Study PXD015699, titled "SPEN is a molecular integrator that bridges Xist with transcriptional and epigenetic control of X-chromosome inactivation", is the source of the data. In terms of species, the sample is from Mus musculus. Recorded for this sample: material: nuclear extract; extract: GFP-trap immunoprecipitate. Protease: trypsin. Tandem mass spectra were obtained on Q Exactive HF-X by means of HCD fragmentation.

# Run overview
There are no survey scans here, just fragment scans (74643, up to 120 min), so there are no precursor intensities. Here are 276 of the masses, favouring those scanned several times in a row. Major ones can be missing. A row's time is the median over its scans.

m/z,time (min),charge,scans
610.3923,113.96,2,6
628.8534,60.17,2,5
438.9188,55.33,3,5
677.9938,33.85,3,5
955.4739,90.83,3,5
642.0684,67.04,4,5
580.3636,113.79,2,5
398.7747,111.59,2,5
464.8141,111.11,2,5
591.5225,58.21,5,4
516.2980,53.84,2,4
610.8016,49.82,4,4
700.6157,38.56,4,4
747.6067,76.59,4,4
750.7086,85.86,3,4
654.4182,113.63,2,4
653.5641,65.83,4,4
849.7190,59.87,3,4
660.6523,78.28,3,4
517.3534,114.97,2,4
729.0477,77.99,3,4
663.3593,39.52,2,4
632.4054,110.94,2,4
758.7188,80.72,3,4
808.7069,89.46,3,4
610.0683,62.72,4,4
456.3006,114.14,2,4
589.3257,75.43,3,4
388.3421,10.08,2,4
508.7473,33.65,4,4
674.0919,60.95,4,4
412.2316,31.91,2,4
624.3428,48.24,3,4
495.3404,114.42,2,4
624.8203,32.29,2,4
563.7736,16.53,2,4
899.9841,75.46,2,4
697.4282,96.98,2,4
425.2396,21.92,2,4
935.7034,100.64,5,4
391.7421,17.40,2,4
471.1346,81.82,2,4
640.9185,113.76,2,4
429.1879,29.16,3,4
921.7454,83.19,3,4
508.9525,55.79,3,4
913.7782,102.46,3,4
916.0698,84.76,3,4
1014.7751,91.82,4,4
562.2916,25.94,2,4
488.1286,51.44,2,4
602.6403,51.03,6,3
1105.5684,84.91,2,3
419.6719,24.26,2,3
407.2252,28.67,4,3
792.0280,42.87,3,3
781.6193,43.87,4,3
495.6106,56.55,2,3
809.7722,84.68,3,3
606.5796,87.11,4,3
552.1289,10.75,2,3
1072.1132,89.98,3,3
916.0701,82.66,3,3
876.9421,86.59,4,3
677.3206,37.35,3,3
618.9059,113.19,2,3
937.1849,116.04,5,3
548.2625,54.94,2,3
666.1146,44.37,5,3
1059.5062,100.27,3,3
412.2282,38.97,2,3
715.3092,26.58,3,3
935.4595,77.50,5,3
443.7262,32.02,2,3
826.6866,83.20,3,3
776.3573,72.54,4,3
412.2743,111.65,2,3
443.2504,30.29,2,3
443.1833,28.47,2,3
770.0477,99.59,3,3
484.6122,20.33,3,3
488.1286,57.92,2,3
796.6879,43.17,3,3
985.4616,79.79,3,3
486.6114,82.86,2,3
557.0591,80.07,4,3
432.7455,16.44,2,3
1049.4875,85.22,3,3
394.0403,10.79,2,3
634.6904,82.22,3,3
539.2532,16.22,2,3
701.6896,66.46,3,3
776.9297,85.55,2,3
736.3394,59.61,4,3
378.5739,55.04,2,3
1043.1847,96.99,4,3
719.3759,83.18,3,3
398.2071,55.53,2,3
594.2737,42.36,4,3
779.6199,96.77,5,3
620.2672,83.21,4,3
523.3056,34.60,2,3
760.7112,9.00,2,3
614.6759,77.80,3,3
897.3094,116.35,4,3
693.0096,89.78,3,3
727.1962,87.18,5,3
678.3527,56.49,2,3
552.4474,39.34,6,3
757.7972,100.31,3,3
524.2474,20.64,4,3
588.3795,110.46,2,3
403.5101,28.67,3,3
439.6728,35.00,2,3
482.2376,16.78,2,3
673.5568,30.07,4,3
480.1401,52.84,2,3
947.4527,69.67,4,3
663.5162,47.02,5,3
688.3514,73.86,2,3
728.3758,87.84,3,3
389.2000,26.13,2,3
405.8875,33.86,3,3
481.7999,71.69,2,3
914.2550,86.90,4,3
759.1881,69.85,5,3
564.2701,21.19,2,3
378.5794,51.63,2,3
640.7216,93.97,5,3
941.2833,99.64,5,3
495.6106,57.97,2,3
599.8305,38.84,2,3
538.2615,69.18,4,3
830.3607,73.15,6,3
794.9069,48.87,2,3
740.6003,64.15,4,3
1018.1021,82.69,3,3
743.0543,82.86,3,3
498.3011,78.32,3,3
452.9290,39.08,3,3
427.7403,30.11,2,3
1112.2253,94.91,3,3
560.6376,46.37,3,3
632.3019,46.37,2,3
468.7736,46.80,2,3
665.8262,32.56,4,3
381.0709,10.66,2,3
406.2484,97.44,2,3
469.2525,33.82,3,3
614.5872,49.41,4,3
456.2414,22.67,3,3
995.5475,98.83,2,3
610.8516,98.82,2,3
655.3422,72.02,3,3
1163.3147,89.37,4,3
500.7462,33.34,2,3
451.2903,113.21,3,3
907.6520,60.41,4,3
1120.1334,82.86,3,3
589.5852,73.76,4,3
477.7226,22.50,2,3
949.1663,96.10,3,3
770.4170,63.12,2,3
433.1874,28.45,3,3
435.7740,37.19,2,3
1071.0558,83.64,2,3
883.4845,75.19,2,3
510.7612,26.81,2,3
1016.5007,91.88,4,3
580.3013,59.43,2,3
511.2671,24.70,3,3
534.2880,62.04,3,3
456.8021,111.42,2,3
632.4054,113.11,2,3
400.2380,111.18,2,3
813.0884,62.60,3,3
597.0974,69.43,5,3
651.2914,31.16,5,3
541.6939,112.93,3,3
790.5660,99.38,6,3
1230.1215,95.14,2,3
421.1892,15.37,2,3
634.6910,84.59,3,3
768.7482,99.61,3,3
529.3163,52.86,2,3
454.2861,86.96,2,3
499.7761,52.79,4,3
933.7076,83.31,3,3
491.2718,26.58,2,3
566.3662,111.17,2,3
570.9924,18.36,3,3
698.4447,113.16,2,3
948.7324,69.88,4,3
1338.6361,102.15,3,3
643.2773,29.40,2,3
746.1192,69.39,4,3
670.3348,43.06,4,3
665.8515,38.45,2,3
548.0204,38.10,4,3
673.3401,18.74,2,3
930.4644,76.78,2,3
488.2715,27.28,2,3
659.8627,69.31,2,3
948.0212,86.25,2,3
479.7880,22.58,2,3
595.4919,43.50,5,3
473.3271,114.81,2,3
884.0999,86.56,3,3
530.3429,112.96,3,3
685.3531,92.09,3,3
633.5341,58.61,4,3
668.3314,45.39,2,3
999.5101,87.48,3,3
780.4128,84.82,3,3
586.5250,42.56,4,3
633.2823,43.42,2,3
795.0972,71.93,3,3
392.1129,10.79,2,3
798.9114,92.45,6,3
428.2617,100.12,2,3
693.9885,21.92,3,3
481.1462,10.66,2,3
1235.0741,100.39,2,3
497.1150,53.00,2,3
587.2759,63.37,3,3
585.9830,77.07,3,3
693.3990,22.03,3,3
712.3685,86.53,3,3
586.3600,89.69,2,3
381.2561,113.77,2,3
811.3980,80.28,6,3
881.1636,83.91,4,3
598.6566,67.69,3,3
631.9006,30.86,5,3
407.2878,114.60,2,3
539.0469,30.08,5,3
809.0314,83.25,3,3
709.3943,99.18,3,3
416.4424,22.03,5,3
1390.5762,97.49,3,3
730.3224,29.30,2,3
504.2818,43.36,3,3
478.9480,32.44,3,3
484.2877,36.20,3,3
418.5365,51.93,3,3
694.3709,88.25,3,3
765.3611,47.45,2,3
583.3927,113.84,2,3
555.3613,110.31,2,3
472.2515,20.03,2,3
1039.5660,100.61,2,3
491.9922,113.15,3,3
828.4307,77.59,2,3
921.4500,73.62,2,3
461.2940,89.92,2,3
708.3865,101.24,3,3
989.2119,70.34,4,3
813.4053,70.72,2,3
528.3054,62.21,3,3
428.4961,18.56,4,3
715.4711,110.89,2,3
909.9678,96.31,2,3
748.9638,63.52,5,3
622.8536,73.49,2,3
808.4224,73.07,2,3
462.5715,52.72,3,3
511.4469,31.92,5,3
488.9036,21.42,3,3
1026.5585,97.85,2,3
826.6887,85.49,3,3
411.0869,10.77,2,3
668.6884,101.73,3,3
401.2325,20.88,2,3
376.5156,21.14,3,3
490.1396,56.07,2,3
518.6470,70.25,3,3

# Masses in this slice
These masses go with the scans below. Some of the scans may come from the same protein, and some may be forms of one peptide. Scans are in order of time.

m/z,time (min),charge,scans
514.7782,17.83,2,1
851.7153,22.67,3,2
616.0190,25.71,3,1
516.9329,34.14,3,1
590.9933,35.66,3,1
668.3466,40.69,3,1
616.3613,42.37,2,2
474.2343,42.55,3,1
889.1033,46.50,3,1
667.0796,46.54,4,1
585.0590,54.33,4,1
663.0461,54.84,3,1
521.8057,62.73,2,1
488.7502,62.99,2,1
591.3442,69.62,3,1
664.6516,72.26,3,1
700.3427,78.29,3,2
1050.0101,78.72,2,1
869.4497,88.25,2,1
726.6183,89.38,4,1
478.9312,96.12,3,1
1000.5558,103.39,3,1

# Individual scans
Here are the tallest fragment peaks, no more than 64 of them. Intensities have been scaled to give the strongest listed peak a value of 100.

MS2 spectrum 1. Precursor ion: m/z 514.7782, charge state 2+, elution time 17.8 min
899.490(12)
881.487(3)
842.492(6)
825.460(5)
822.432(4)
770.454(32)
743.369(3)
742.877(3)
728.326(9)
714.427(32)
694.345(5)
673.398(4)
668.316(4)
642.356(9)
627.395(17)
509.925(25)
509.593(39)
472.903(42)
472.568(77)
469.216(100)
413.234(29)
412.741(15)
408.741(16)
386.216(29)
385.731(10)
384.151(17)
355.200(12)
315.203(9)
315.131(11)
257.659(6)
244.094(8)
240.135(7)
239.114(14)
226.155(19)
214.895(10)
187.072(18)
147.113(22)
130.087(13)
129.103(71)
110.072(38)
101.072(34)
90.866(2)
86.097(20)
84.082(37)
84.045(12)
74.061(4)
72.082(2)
Peptide: ADQSLPNRK, probability 99%
Protein: Zinc finger CCHC domain-containing protein 9 (Zcchc9, Q8R1J3)
Peak annotations: {"84.045": "Q-NH3 immonium", "84.082": "K-NH3 immonium", "86.097": "L/I immonium", "101.072": "Q immonium", "129.103": "y1-H2O", "130.087": "y1-NH3", "147.113": "y1", "187.072": "b2", "257.659": "y4²⁺", "315.131": "b3", "384.151": "b4-H2O", "412.741": "y7-H2O²⁺", "413.234": "y7-NH3²⁺", "627.395": "y5", "714.427": "y6", "825.460": "y7-NH3", "842.492": "y7"}

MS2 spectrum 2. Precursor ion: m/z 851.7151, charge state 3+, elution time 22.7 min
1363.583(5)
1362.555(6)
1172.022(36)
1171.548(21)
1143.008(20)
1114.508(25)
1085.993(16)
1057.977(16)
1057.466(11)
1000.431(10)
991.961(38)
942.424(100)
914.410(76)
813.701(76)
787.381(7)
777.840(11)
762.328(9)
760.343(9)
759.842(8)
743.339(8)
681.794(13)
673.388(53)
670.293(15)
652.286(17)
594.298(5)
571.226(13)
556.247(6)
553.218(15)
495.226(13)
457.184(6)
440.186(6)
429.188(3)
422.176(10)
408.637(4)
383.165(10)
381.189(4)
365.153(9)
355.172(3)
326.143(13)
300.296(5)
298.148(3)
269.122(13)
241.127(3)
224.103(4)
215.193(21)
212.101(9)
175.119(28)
Peptide: GGPGGGGMVGGGGHRPHEGPGGSMGSGHR, probability 90%
Protein: Serine/threonine-protein phosphatase 1 regulatory subunit 10 (Ppp1r10, Q80W00)
Peak annotations: {"175.119": "y1", "212.101": "b3", "241.127": "a4", "269.122": "b4", "298.148": "a5", "326.143": "b5", "355.172": "a6", "365.153": "b6-H2O", "383.165": "b6", "422.176": "b7-H2O", "440.186": "b7", "457.184": "internal-PGGGGM", "553.218": "b8-H2O", "571.226": "b8", "652.286": "b9-H2O", "670.293": "b9", "681.794": "y14²⁺", "759.842": "y15²⁺", "760.343": "y15²⁺ M+1", "777.840": "b18²⁺", "813.701": "y27³⁺", "942.424": "y10", "991.961": "y21²⁺", "1057.466": "y22²⁺", "1085.993": "y23²⁺", "1114.508": "y24²⁺", "1143.008": "y25²⁺"}

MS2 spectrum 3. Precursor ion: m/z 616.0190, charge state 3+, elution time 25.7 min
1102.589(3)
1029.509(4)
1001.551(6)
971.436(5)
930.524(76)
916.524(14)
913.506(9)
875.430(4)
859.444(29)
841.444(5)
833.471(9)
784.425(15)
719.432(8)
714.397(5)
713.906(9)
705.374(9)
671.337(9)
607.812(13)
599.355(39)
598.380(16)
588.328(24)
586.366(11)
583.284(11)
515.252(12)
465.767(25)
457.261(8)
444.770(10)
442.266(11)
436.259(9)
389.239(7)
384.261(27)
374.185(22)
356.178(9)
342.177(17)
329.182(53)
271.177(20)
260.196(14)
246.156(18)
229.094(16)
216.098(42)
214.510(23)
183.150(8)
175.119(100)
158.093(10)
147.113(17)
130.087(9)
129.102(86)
Peptide: KYKPLNTAPNTTKEIK, probability 99%
Protein: Serine/threonine-protein phosphatase 1 regulatory subunit 10 (Ppp1r10, Q80W00)
Peak annotations: {"129.102": "y1-H2O", "130.087": "y1-NH3", "147.113": "y1", "260.196": "y2", "329.182": "internal-LNT", "389.239": "y3", "457.261": "y8-NH3²⁺", "465.767": "y8²⁺", "671.337": "internal-PNTTKE", "705.374": "y13-NH3²⁺", "713.906": "y13²⁺", "719.432": "y6", "833.471": "y7", "913.506": "y8-NH3", "916.524": "b8", "930.524": "y8", "1001.551": "y9"}

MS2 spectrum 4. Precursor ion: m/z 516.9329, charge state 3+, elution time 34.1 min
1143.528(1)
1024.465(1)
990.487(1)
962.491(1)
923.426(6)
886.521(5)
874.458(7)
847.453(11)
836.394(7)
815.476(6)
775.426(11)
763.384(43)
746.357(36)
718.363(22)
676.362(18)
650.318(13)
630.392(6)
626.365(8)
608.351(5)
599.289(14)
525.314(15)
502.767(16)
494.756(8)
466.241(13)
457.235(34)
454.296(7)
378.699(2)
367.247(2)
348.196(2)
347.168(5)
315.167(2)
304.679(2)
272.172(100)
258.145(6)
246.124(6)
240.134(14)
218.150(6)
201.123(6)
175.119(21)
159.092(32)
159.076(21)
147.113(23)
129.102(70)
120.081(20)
Peptide: RPLSATSWEDMKK, probability 99%
Protein: Zinc finger CCHC domain-containing protein 9 (Zcchc9, Q8R1J3)
Peak annotations: {"129.102": "y1-H2O", "147.113": "y1", "159.092": "W immonium", "175.119": "b3-H2O²⁺", "304.679": "b6-H2O²⁺", "348.196": "b7-H2O²⁺", "367.247": "b3", "525.314": "b5", "608.351": "b6-H2O", "626.365": "b6", "650.318": "y5", "836.394": "y6", "923.426": "y7", "1024.465": "y8", "1143.528": "b10"}

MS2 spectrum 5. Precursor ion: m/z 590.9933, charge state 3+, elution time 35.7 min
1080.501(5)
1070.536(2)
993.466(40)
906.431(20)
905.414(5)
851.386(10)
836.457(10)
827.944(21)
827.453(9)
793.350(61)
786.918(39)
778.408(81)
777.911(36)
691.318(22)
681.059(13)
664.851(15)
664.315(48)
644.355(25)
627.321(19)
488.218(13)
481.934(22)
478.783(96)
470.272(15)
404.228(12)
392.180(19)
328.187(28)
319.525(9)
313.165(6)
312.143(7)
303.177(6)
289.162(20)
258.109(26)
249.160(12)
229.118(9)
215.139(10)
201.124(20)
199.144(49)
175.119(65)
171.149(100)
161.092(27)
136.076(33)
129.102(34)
Peptide: VVEVSSVDRRPMLQR, probability 99%
Protein: Guanine nucleotide-binding protein-like 3-like protein (Gnl3l, Q6PGG6)
Peak annotations: {"171.149": "a2", "175.119": "y1", "199.144": "b2", "201.124": "internal-VE-CO", "229.118": "internal-VE", "303.177": "y2", "328.187": "b3", "470.272": "y7-NH3²⁺", "478.783": "y7²⁺", "481.934": "y12³⁺", "644.355": "y5", "777.911": "y13-H2O²⁺", "778.408": "y13-NH3²⁺", "786.918": "y13²⁺", "827.453": "y14-H2O²⁺", "827.944": "y14-NH3²⁺", "836.457": "y14²⁺"}

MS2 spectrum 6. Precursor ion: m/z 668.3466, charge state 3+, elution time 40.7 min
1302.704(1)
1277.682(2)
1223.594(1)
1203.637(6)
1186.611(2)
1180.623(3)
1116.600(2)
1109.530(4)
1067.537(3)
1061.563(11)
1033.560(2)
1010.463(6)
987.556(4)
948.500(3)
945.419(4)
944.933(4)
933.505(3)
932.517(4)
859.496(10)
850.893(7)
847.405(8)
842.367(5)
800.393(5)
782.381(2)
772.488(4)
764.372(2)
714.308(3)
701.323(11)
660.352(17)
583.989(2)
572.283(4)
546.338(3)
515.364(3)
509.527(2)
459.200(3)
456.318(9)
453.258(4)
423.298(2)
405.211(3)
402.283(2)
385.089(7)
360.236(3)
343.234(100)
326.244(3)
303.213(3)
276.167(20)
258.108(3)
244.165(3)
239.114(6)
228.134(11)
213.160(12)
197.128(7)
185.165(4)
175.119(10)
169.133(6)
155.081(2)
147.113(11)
Peptide: HTGYLEVSEQSQELVRK, probability 99%
Protein: tRNA methyltransferase 10 homolog C (Trmt10c, Q3UFY8)
Peak annotations: {"147.113": "y1", "239.114": "b2", "303.213": "y2", "402.283": "y3", "459.200": "b4", "515.364": "y4", "572.283": "b5", "701.323": "b6", "782.381": "b7-H2O", "800.393": "b7", "859.496": "y7", "987.556": "y8", "1116.600": "y9", "1186.611": "y10-NH3", "1203.637": "y10", "1302.704": "y11"}

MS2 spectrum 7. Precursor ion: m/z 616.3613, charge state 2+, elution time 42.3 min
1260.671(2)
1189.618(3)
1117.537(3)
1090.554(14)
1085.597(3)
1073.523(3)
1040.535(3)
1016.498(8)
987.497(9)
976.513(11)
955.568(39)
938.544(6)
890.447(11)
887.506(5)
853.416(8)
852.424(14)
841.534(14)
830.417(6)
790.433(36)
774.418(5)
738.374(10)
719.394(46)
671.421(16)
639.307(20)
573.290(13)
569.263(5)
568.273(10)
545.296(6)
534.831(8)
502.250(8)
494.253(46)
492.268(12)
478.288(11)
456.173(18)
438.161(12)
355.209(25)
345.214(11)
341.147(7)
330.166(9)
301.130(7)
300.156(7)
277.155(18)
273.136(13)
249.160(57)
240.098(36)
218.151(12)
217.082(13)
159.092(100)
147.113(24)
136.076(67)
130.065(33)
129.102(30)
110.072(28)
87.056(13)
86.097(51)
Peptide: YLNGLGRLPTK, probability 99%
Protein: E3 SUMO-protein ligase PIAS4 (Pias4, Q9JM05)
Peak annotations: {"86.097": "L/I immonium", "87.056": "N immonium", "129.102": "y1-H2O", "136.076": "Y immonium", "147.113": "y1", "249.160": "a2", "277.155": "b2", "345.214": "y3", "478.288": "y9²⁺", "534.831": "y10²⁺", "671.421": "y6", "774.418": "b7", "841.534": "y8", "887.506": "b8", "938.544": "y9-NH3", "955.568": "y9", "1085.597": "b10"}
Probable co-eluting peptide: QQTDIAVNWAGGLHHAK/3 at m/z 615.98, with y2 218.151, y3 355.209, y4 492.268, y7 719.394, y8 790.433, y9 976.513, y10 1090.554, y11 1189.618

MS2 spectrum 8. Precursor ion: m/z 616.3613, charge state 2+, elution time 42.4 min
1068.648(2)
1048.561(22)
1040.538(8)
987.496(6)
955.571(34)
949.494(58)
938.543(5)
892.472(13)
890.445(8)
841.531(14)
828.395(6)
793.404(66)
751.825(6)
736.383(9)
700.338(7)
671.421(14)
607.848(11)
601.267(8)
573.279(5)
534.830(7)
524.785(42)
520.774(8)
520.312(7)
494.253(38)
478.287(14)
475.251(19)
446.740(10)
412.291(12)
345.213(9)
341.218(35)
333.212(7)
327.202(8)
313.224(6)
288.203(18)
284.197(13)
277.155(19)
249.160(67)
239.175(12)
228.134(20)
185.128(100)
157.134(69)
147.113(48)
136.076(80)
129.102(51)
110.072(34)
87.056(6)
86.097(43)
The same precursor as scan 7 and at about the same time. The peaks in common include that scan's b2, y1, y3, y6, y8, y9, y9²⁺ and y10²⁺.
Peptide: YLNGLGRLPTK, probability 99%
Protein: E3 SUMO-protein ligase PIAS4 (Pias4, Q9JM05)
Peak annotations: {"86.097": "L/I immonium", "87.056": "N immonium", "129.102": "y1-H2O", "136.076": "Y immonium", "147.113": "y1", "228.134": "internal-GLG", "249.160": "a2", "277.155": "b2", "327.202": "y3-H2O", "345.213": "y3", "478.287": "y9²⁺", "534.830": "y10²⁺", "607.848": "prec-NH3²⁺", "671.421": "y6", "841.531": "y8", "938.543": "y9-NH3", "955.571": "y9", "1068.648": "y10"}

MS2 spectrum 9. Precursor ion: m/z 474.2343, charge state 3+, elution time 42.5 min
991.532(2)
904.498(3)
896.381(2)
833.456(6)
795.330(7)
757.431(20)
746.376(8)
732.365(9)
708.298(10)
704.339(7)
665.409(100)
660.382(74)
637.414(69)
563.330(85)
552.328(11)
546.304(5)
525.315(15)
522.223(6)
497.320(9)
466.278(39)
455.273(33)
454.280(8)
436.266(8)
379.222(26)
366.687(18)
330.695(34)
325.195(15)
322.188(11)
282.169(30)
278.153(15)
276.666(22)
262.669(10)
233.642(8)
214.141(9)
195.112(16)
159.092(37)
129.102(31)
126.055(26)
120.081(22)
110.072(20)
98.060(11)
Against scan 4, the neutral mass is about 128.10 Da lighter. The peaks in common include scan 4's b5. Shifted by that mass: that scan's y5 to 522.223 (y4 here), y6 to 708.298 (y5 here), y7 to 795.330 (y6 here), y8 to 896.381 (y7 here).
Peptide: RPLSATSWEDMK, probability 90%
Protein: Zinc finger CCHC domain-containing protein 9 (Zcchc9, Q8R1J3)
Peak annotations: {"129.102": "y1-H2O", "159.092": "W immonium", "278.153": "y2", "436.266": "b4-H2O", "454.280": "b4", "497.320": "a5", "522.223": "y4", "525.315": "b5", "708.298": "y5", "795.330": "y6", "896.381": "y7"}
Probable co-eluting peptide: ARNLPLPPPPPPR/3 at m/z 474.62, with b4 455.273, y4 466.278, b5 552.328, y5 563.330, y6 660.382, b6 665.409, y7 757.431

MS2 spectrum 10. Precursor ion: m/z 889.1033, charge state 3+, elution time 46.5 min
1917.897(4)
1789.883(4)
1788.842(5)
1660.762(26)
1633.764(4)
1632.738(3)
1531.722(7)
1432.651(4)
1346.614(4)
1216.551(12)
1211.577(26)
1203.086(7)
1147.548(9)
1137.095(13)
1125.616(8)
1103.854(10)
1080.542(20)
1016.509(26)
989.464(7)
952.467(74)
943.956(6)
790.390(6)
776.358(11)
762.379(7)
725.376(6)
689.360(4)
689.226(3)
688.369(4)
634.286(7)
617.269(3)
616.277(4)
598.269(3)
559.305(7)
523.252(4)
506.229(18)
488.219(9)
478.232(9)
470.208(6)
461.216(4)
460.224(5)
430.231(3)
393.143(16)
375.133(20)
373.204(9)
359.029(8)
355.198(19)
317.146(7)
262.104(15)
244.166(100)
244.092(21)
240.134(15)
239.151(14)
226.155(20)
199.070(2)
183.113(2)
Peptide: SSSMLQKPTAYVRPMDGQESVEPK, probability 90%
Protein: AF4/FMR2 family member 4 (Aff4, Q9ESC8)
Peak annotations: {"226.155": "y2-H2O", "244.092": "b3-H2O", "244.166": "y2", "262.104": "b3", "355.198": "y3-H2O", "373.204": "y3", "375.133": "b4-H2O", "393.143": "b4", "460.224": "internal-SMLQ", "478.232": "a5", "488.219": "b5-H2O", "506.229": "b5", "559.305": "y5", "616.277": "b6-H2O", "617.269": "b6-NH3", "634.286": "b6", "725.376": "b13²⁺", "762.379": "b7", "943.956": "y17-NH3²⁺", "952.467": "y17²⁺", "989.464": "b18²⁺", "1016.509": "y18²⁺", "1080.542": "y19²⁺", "1137.095": "y20²⁺", "1211.577": "b22²⁺", "1216.551": "y11", "1788.842": "y16-H2O"}

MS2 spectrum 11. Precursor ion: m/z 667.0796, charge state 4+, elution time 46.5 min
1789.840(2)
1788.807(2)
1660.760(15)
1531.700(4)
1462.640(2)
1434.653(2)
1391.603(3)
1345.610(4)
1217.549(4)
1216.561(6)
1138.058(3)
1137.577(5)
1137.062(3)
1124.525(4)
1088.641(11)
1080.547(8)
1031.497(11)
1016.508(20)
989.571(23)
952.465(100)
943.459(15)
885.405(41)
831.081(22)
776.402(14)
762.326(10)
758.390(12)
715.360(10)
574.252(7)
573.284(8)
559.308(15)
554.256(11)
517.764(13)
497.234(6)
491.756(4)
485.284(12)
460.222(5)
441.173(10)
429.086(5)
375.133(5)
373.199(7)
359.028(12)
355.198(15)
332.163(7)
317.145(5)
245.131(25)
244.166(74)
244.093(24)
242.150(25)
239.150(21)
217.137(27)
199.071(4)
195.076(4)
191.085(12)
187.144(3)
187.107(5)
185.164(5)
Same neutral mass as scan 10, in a different charge state and at about the same time. Recurring here: scan 10's y2, y5, y11, y17²⁺, y18²⁺ and y19²⁺.
Peptide: SSSMLQKPTAYVRPMDGQESVEPK, probability 90%
Protein: AF4/FMR2 family member 4 (Aff4, Q9ESC8)
Peak annotations: {"187.107": "y3²⁺", "217.137": "internal-ML-CO", "242.150": "internal-LQ", "244.093": "b3-H2O", "244.166": "y2", "245.131": "internal-ML", "332.163": "internal-SML", "355.198": "y3-H2O", "375.133": "b4-H2O", "460.222": "internal-SMLQ", "559.308": "y5", "758.390": "y20³⁺", "831.081": "y22³⁺", "943.459": "b9-NH3", "952.465": "y17²⁺", "1016.508": "y18²⁺", "1080.547": "y19²⁺", "1138.058": "b21-H2O²⁺", "1216.561": "y11", "1789.840": "y16-NH3"}

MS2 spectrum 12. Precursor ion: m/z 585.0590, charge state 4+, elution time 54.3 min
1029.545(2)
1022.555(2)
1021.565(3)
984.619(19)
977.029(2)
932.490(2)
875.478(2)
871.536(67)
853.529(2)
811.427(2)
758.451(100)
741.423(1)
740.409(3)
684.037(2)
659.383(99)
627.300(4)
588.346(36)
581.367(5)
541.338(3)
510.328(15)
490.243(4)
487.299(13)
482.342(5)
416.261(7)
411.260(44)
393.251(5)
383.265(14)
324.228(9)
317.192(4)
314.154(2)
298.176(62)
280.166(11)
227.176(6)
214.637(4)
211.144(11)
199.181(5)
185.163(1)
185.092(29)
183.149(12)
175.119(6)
Peptide: SAEPGPQAPRPLDPLALHSMPR, probability 90%
Protein: E3 SUMO-protein ligase PIAS4 (Pias4, Q9JM05)
Peak annotations: {"175.119": "y1", "314.154": "y5²⁺", "490.243": "y4", "627.300": "y5", "684.037": "y19³⁺", "811.427": "y7", "977.029": "y18²⁺", "1021.565": "y9"}
Probable co-eluting peptide: SPILVATAVAAR/2 at m/z 584.86, with b2 185.092, b3 298.176, y3 317.192, b4 411.260, y4 416.261, y5 487.299, b5 510.328, b6 581.367, y6 588.346, y7 659.383, y8 758.451, y9 871.536, y10 984.619

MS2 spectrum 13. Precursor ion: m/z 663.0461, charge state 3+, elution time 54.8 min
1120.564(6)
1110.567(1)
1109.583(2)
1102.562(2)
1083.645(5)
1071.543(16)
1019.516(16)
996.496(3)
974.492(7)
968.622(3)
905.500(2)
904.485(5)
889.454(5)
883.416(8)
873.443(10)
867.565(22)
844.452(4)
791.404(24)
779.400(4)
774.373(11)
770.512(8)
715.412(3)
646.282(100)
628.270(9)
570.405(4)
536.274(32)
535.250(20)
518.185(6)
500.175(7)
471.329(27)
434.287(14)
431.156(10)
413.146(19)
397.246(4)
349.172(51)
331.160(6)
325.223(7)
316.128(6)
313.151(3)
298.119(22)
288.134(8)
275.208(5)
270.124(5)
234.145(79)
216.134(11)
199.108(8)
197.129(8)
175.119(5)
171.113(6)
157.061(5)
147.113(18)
Peptide: FRSTGLELDTPSLVPVKK, probability 99%
Protein: Serine/threonine-protein phosphatase 1 regulatory subunit 10 (Ppp1r10, Q80W00)
Peak annotations: {"147.113": "y1", "275.208": "y2", "325.223": "internal-PVK", "397.246": "internal-PSLV", "434.287": "y8²⁺", "471.329": "y4", "770.512": "y7", "774.373": "b7-NH3", "791.404": "b7", "867.565": "y8", "904.485": "b8", "968.622": "y9", "1019.516": "b9", "1083.645": "y10", "1102.562": "b10-H2O", "1120.564": "b10"}

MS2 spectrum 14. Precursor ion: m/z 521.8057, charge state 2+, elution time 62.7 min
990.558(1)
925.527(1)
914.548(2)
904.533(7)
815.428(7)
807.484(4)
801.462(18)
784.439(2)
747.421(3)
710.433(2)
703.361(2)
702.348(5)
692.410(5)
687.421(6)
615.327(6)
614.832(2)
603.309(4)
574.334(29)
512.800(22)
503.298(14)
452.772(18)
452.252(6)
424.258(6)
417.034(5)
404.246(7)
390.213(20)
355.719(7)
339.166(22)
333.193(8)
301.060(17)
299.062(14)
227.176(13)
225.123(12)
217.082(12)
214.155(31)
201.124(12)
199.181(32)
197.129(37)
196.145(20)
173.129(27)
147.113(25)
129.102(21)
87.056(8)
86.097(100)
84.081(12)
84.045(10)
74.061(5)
Peptide: QINIALGWK, probability 99%
Protein: tRNA methyltransferase 10 homolog C (Trmt10c, Q3UFY8)
Peak annotations: {"84.045": "Q-NH3 immonium", "84.081": "K-NH3 immonium", "86.097": "L/I immonium", "87.056": "N immonium", "129.102": "y1-H2O", "147.113": "y1", "214.155": "a2", "225.123": "b2-NH3", "333.193": "y2", "339.166": "b3-NH3", "390.213": "y3", "452.252": "b4-NH3", "503.298": "y4", "512.800": "prec-H2O²⁺", "574.334": "y5", "687.421": "y6", "692.410": "b7-H2O", "784.439": "y7-NH3", "801.462": "y7", "914.548": "y8"}

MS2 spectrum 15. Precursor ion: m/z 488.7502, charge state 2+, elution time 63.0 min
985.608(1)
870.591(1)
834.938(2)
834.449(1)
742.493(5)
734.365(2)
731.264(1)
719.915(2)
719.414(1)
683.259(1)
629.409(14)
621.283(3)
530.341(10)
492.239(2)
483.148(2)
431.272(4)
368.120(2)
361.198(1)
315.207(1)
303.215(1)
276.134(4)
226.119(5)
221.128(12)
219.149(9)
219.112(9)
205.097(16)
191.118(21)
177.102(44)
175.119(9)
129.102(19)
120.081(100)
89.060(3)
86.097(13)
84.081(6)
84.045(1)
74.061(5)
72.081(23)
Peptide: ELIEMWR, probability 90%
Protein: tRNA methyltransferase 10 homolog C (Trmt10c, Q3UFY8)
Peak annotations: {"84.045": "E-H2O immonium", "86.097": "L/I immonium", "175.119": "y1", "361.198": "y2", "492.239": "y3", "621.283": "y4", "734.365": "y5"}

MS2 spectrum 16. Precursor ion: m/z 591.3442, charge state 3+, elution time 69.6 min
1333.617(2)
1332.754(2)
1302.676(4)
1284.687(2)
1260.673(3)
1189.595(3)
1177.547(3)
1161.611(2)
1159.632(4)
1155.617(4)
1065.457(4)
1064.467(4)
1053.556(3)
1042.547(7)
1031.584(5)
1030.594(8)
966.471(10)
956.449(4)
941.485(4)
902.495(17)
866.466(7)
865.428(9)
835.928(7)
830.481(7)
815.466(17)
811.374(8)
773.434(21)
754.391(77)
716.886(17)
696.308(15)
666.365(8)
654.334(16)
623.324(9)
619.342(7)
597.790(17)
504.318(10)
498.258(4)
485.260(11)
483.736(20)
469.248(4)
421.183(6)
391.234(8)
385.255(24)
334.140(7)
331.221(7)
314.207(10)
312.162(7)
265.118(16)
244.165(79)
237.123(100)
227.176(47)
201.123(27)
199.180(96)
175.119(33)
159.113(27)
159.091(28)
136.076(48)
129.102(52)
Peptide: LLLTATEKSPVDLFPK, probability 99%
Protein: tRNA methyltransferase 10 homolog C (Trmt10c, Q3UFY8)
Peak annotations: {"129.102": "y1-H2O", "199.180": "a2", "227.176": "b2", "244.165": "y2", "391.234": "y3", "504.318": "y4", "619.342": "y5", "666.365": "y12²⁺", "716.886": "y13²⁺", "773.434": "y14²⁺", "815.466": "y7", "902.495": "y8", "1030.594": "y9", "1159.632": "y10", "1260.673": "y11"}

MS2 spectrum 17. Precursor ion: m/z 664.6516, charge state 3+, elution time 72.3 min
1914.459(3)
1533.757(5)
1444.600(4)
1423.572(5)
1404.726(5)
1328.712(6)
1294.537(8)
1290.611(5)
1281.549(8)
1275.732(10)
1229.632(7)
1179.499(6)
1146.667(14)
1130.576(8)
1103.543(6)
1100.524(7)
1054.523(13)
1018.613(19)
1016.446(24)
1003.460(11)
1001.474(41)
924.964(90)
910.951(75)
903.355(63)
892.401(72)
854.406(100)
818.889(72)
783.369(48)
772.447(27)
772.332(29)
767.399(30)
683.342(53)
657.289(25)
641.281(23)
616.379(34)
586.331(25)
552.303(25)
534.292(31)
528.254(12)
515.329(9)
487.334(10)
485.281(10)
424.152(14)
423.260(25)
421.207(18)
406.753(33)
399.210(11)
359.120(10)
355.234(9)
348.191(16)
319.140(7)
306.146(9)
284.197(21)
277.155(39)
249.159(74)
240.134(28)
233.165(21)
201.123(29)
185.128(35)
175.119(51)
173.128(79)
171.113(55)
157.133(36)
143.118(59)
Peptide: KEYLNEDVNGFMEYLK, probability 90%
Protein: Zinc finger CCHC domain-containing protein 9 (Zcchc9, Q8R1J3)
Peak annotations: {"240.134": "b2-H2O", "421.207": "b3", "423.260": "y3", "534.292": "b4", "552.303": "y4", "683.342": "y5", "892.401": "b7", "1001.474": "y8"}

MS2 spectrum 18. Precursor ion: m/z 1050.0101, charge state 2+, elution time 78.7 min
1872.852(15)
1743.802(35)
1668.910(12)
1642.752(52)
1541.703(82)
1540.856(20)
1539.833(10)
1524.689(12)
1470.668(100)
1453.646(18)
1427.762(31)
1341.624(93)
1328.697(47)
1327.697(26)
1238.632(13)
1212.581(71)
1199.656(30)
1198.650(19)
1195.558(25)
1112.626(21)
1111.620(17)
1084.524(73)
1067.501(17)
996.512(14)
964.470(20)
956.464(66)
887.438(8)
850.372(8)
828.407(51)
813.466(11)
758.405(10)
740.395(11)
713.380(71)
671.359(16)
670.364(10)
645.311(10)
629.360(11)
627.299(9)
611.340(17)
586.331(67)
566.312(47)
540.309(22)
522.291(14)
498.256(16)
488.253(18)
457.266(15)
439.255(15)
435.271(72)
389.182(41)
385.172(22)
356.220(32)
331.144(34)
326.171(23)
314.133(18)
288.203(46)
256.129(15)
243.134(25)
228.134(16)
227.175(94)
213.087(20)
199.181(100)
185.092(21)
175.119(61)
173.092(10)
Peptide: LLETTAEEQQQDFMFLR, probability 99%
Protein: tRNA methyltransferase 10 homolog C (Trmt10c, Q3UFY8)
Peak annotations: {"173.092": "internal-TA", "175.119": "y1", "199.181": "a2", "227.175": "b2", "243.134": "internal-LE", "288.203": "y2", "356.220": "b3", "435.271": "y3", "439.255": "b4-H2O", "457.266": "b4", "566.312": "y4", "611.340": "b6-H2O", "713.380": "y5", "828.407": "y6", "887.438": "b8", "956.464": "y7", "1067.501": "y8-NH3", "1084.524": "y8", "1195.558": "y9-NH3", "1212.581": "y9", "1341.624": "y10", "1453.646": "y11-NH3", "1470.668": "y11", "1524.689": "y12-NH3", "1541.703": "y12", "1642.752": "y13", "1743.802": "y14", "1872.852": "y15"}

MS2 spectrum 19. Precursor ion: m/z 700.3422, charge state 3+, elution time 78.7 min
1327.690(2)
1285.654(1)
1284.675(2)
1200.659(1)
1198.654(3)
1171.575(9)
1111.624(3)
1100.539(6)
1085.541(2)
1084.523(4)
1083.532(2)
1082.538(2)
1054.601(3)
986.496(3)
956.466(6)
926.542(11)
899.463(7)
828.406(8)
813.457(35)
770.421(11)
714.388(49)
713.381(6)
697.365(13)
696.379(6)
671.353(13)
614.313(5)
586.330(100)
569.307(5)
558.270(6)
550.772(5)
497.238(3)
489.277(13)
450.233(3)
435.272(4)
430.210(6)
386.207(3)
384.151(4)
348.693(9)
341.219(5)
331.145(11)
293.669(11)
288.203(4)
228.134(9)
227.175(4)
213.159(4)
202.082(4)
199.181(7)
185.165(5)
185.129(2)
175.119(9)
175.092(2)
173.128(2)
Same neutral mass as scan 18, at another charge and at about the same time. The peaks in common include that scan's b2, y1, y2, y3, y5, y6, y7 and y8.
Peptide: LLETTAEEQQQDFMFLR, probability 90%
Protein: tRNA methyltransferase 10 homolog C (Trmt10c, Q3UFY8)
Peak annotations: {"175.119": "y1", "199.181": "a2", "227.175": "b2", "288.203": "y2", "435.272": "y3", "713.381": "y5", "828.406": "y6", "956.466": "y7", "1084.523": "y8"}

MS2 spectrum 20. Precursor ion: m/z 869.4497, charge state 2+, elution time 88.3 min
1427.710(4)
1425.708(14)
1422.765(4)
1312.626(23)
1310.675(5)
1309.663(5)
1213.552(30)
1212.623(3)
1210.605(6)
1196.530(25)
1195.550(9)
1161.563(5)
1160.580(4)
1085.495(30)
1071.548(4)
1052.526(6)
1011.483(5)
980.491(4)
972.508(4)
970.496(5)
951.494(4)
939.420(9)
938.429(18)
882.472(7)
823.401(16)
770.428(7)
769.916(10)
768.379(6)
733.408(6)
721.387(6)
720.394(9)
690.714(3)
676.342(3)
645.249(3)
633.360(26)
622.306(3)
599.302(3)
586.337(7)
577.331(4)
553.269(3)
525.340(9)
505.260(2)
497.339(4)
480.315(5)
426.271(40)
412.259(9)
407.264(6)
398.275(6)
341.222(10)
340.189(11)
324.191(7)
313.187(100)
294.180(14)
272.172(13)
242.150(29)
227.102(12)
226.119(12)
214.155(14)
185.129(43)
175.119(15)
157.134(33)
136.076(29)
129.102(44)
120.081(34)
Peptide: ALQLVQFDCSPELFK, probability 99%
Protein: E3 SUMO-protein ligase PIAS4 (Pias4, Q9JM05)
Peak annotations: {"120.081": "F immonium", "129.102": "y1-H2O", "157.134": "a2", "185.129": "b2", "214.155": "internal-LQ-CO", "227.102": "internal-PE", "242.150": "internal-LQ", "294.180": "y2", "313.187": "b3", "340.189": "internal-PEL", "398.275": "a4", "407.264": "y3", "426.271": "b4", "525.340": "b5", "633.360": "y5", "720.394": "y6", "768.379": "y13-H2O²⁺", "823.401": "y7", "938.429": "y8", "1085.495": "y9", "1195.550": "y10-H2O", "1196.530": "y10-NH3", "1213.552": "y10", "1312.626": "y11", "1425.708": "y12"}

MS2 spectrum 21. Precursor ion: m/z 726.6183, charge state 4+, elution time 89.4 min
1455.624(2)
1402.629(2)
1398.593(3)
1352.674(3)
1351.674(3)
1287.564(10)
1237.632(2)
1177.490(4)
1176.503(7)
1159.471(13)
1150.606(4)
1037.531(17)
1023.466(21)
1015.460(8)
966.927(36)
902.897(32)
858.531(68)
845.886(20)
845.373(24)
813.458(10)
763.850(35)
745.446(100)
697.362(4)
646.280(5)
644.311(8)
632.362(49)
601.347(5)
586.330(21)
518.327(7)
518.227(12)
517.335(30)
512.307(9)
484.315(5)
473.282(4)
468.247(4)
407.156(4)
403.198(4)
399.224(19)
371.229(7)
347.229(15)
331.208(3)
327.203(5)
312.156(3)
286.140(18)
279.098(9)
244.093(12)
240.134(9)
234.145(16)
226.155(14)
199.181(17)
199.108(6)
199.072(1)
Peptide: not identified

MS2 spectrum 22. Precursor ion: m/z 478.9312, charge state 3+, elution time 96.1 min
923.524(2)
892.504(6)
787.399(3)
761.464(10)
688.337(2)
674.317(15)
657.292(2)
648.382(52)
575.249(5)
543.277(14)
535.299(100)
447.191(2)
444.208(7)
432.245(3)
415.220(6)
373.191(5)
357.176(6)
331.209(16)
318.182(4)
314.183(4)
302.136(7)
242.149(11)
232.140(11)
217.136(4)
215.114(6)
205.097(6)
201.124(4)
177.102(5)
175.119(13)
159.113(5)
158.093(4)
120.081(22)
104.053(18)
Peptide: VSDLQMLLGFVGR, probability 99%
Protein: E3 SUMO-protein ligase PIAS4 (Pias4, Q9JM05)
Peak annotations: {"104.053": "M immonium", "120.081": "F immonium", "158.093": "y1-NH3", "159.113": "a2", "175.119": "y1", "177.102": "internal-GF-CO", "205.097": "internal-GF", "215.114": "y2-NH3", "232.140": "y2", "242.149": "internal-LQ", "302.136": "b3", "314.183": "y3-NH3", "318.182": "internal-LGF", "331.209": "y3", "357.176": "internal-DLQ", "373.191": "internal-LQM", "415.220": "b4", "444.208": "internal-SDLQ", "535.299": "y5", "543.277": "b5", "648.382": "y6", "657.292": "b6-NH3", "674.317": "b6", "761.464": "y7", "787.399": "b7", "892.504": "y8"}

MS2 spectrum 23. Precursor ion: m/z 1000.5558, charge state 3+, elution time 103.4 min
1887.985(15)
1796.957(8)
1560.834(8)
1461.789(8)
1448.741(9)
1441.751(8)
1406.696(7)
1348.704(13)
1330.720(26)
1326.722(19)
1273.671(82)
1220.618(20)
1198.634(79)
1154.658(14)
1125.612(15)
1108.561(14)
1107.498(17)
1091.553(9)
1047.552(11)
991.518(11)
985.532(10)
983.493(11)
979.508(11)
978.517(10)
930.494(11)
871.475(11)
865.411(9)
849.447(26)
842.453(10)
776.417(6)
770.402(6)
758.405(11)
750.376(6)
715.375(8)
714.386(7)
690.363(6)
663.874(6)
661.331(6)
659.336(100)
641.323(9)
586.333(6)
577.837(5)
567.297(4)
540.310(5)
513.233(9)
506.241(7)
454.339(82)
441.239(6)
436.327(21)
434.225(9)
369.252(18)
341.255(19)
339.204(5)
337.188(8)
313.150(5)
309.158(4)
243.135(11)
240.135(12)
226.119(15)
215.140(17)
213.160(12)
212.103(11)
Peptide: LVKLPFFNMLDELLKPTELVPQSAEK, probability 90%
Protein: E3 SUMO-protein ligase PIAS4 (Pias4, Q9JM05)
Peak annotations: {"213.160": "b2", "215.140": "internal-EL-CO", "226.119": "internal-PQ", "243.135": "internal-EL", "313.150": "internal-PQS", "341.255": "b3", "434.225": "y4", "436.327": "b4-H2O", "454.339": "b4", "506.241": "internal-PFFN", "513.233": "internal-PQSAE", "641.323": "y6-H2O", "659.336": "y6", "663.874": "y12²⁺", "715.375": "b12-H2O²⁺", "758.405": "y7", "983.493": "y9-NH3", "1198.634": "y11", "1273.671": "y22²⁺", "1326.722": "y12", "1560.834": "b13", "1796.957": "y16"}

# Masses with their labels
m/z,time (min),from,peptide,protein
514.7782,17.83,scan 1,ADQSLPNRK,Zcchc9
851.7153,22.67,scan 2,GGPGGGGMVGGGGHRPHEGPGGSMGSGHR,Ppp1r10
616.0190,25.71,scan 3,KYKPLNTAPNTTKEIK,Ppp1r10
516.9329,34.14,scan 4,RPLSATSWEDMKK,Zcchc9
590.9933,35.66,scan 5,VVEVSSVDRRPMLQR,Gnl3l
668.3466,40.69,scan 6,HTGYLEVSEQSQELVRK,Trmt10c
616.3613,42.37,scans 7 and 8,YLNGLGRLPTK,Pias4
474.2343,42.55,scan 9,RPLSATSWEDMK,Zcchc9
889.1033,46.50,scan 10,SSSMLQKPTAYVRPMDGQESVEPK,Aff4
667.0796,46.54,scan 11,SSSMLQKPTAYVRPMDGQESVEPK,Aff4
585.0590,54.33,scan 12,SAEPGPQAPRPLDPLALHSMPR,Pias4
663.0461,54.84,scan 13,FRSTGLELDTPSLVPVKK,Ppp1r10
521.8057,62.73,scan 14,QINIALGWK,Trmt10c
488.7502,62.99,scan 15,ELIEMWR,Trmt10c
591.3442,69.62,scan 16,LLLTATEKSPVDLFPK,Trmt10c
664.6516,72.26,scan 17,KEYLNEDVNGFMEYLK,Zcchc9
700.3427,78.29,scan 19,LLETTAEEQQQDFMFLR,Trmt10c
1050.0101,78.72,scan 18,LLETTAEEQQQDFMFLR,Trmt10c
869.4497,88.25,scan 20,ALQLVQFDCSPELFK,Pias4
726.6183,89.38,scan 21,unknown,-
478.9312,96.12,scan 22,VSDLQMLLGFVGR,Pias4
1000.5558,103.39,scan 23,LVKLPFFNMLDELLKPTELVPQSAEK,Pias4

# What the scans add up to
- Scans 1, 4, 9 and 17: 4 peptides of Zinc finger CCHC domain-containing protein 9 (Zcchc9, Q8R1J3). These scans cover residues 14-26, 32-40 and 65-80 of its 271 residues.
- Scans 2, 3 and 13: 3 peptides of Serine/threonine-protein phosphatase 1 regulatory subunit 10 (Ppp1r10, Q80W00). These scans cover residues 208-225, 262-277 and 738-766 of its 888 residues.
- Scans 6, 14, 15, 16, 18 and 19: 5 peptides of tRNA methyltransferase 10 homolog C (Trmt10c, Q3UFY8). These scans cover residues 91-97, 160-176, 181-189, 264-279 and 376-392 of its 414 residues.
- Scans 7, 8, 12, 20, 22 and 23: 5 peptides of E3 SUMO-protein ligase PIAS4 (Pias4, Q9JM05). These scans cover residues 17-29, 42-56, 70-91, 108-118 and 126-151 of its 507 residues.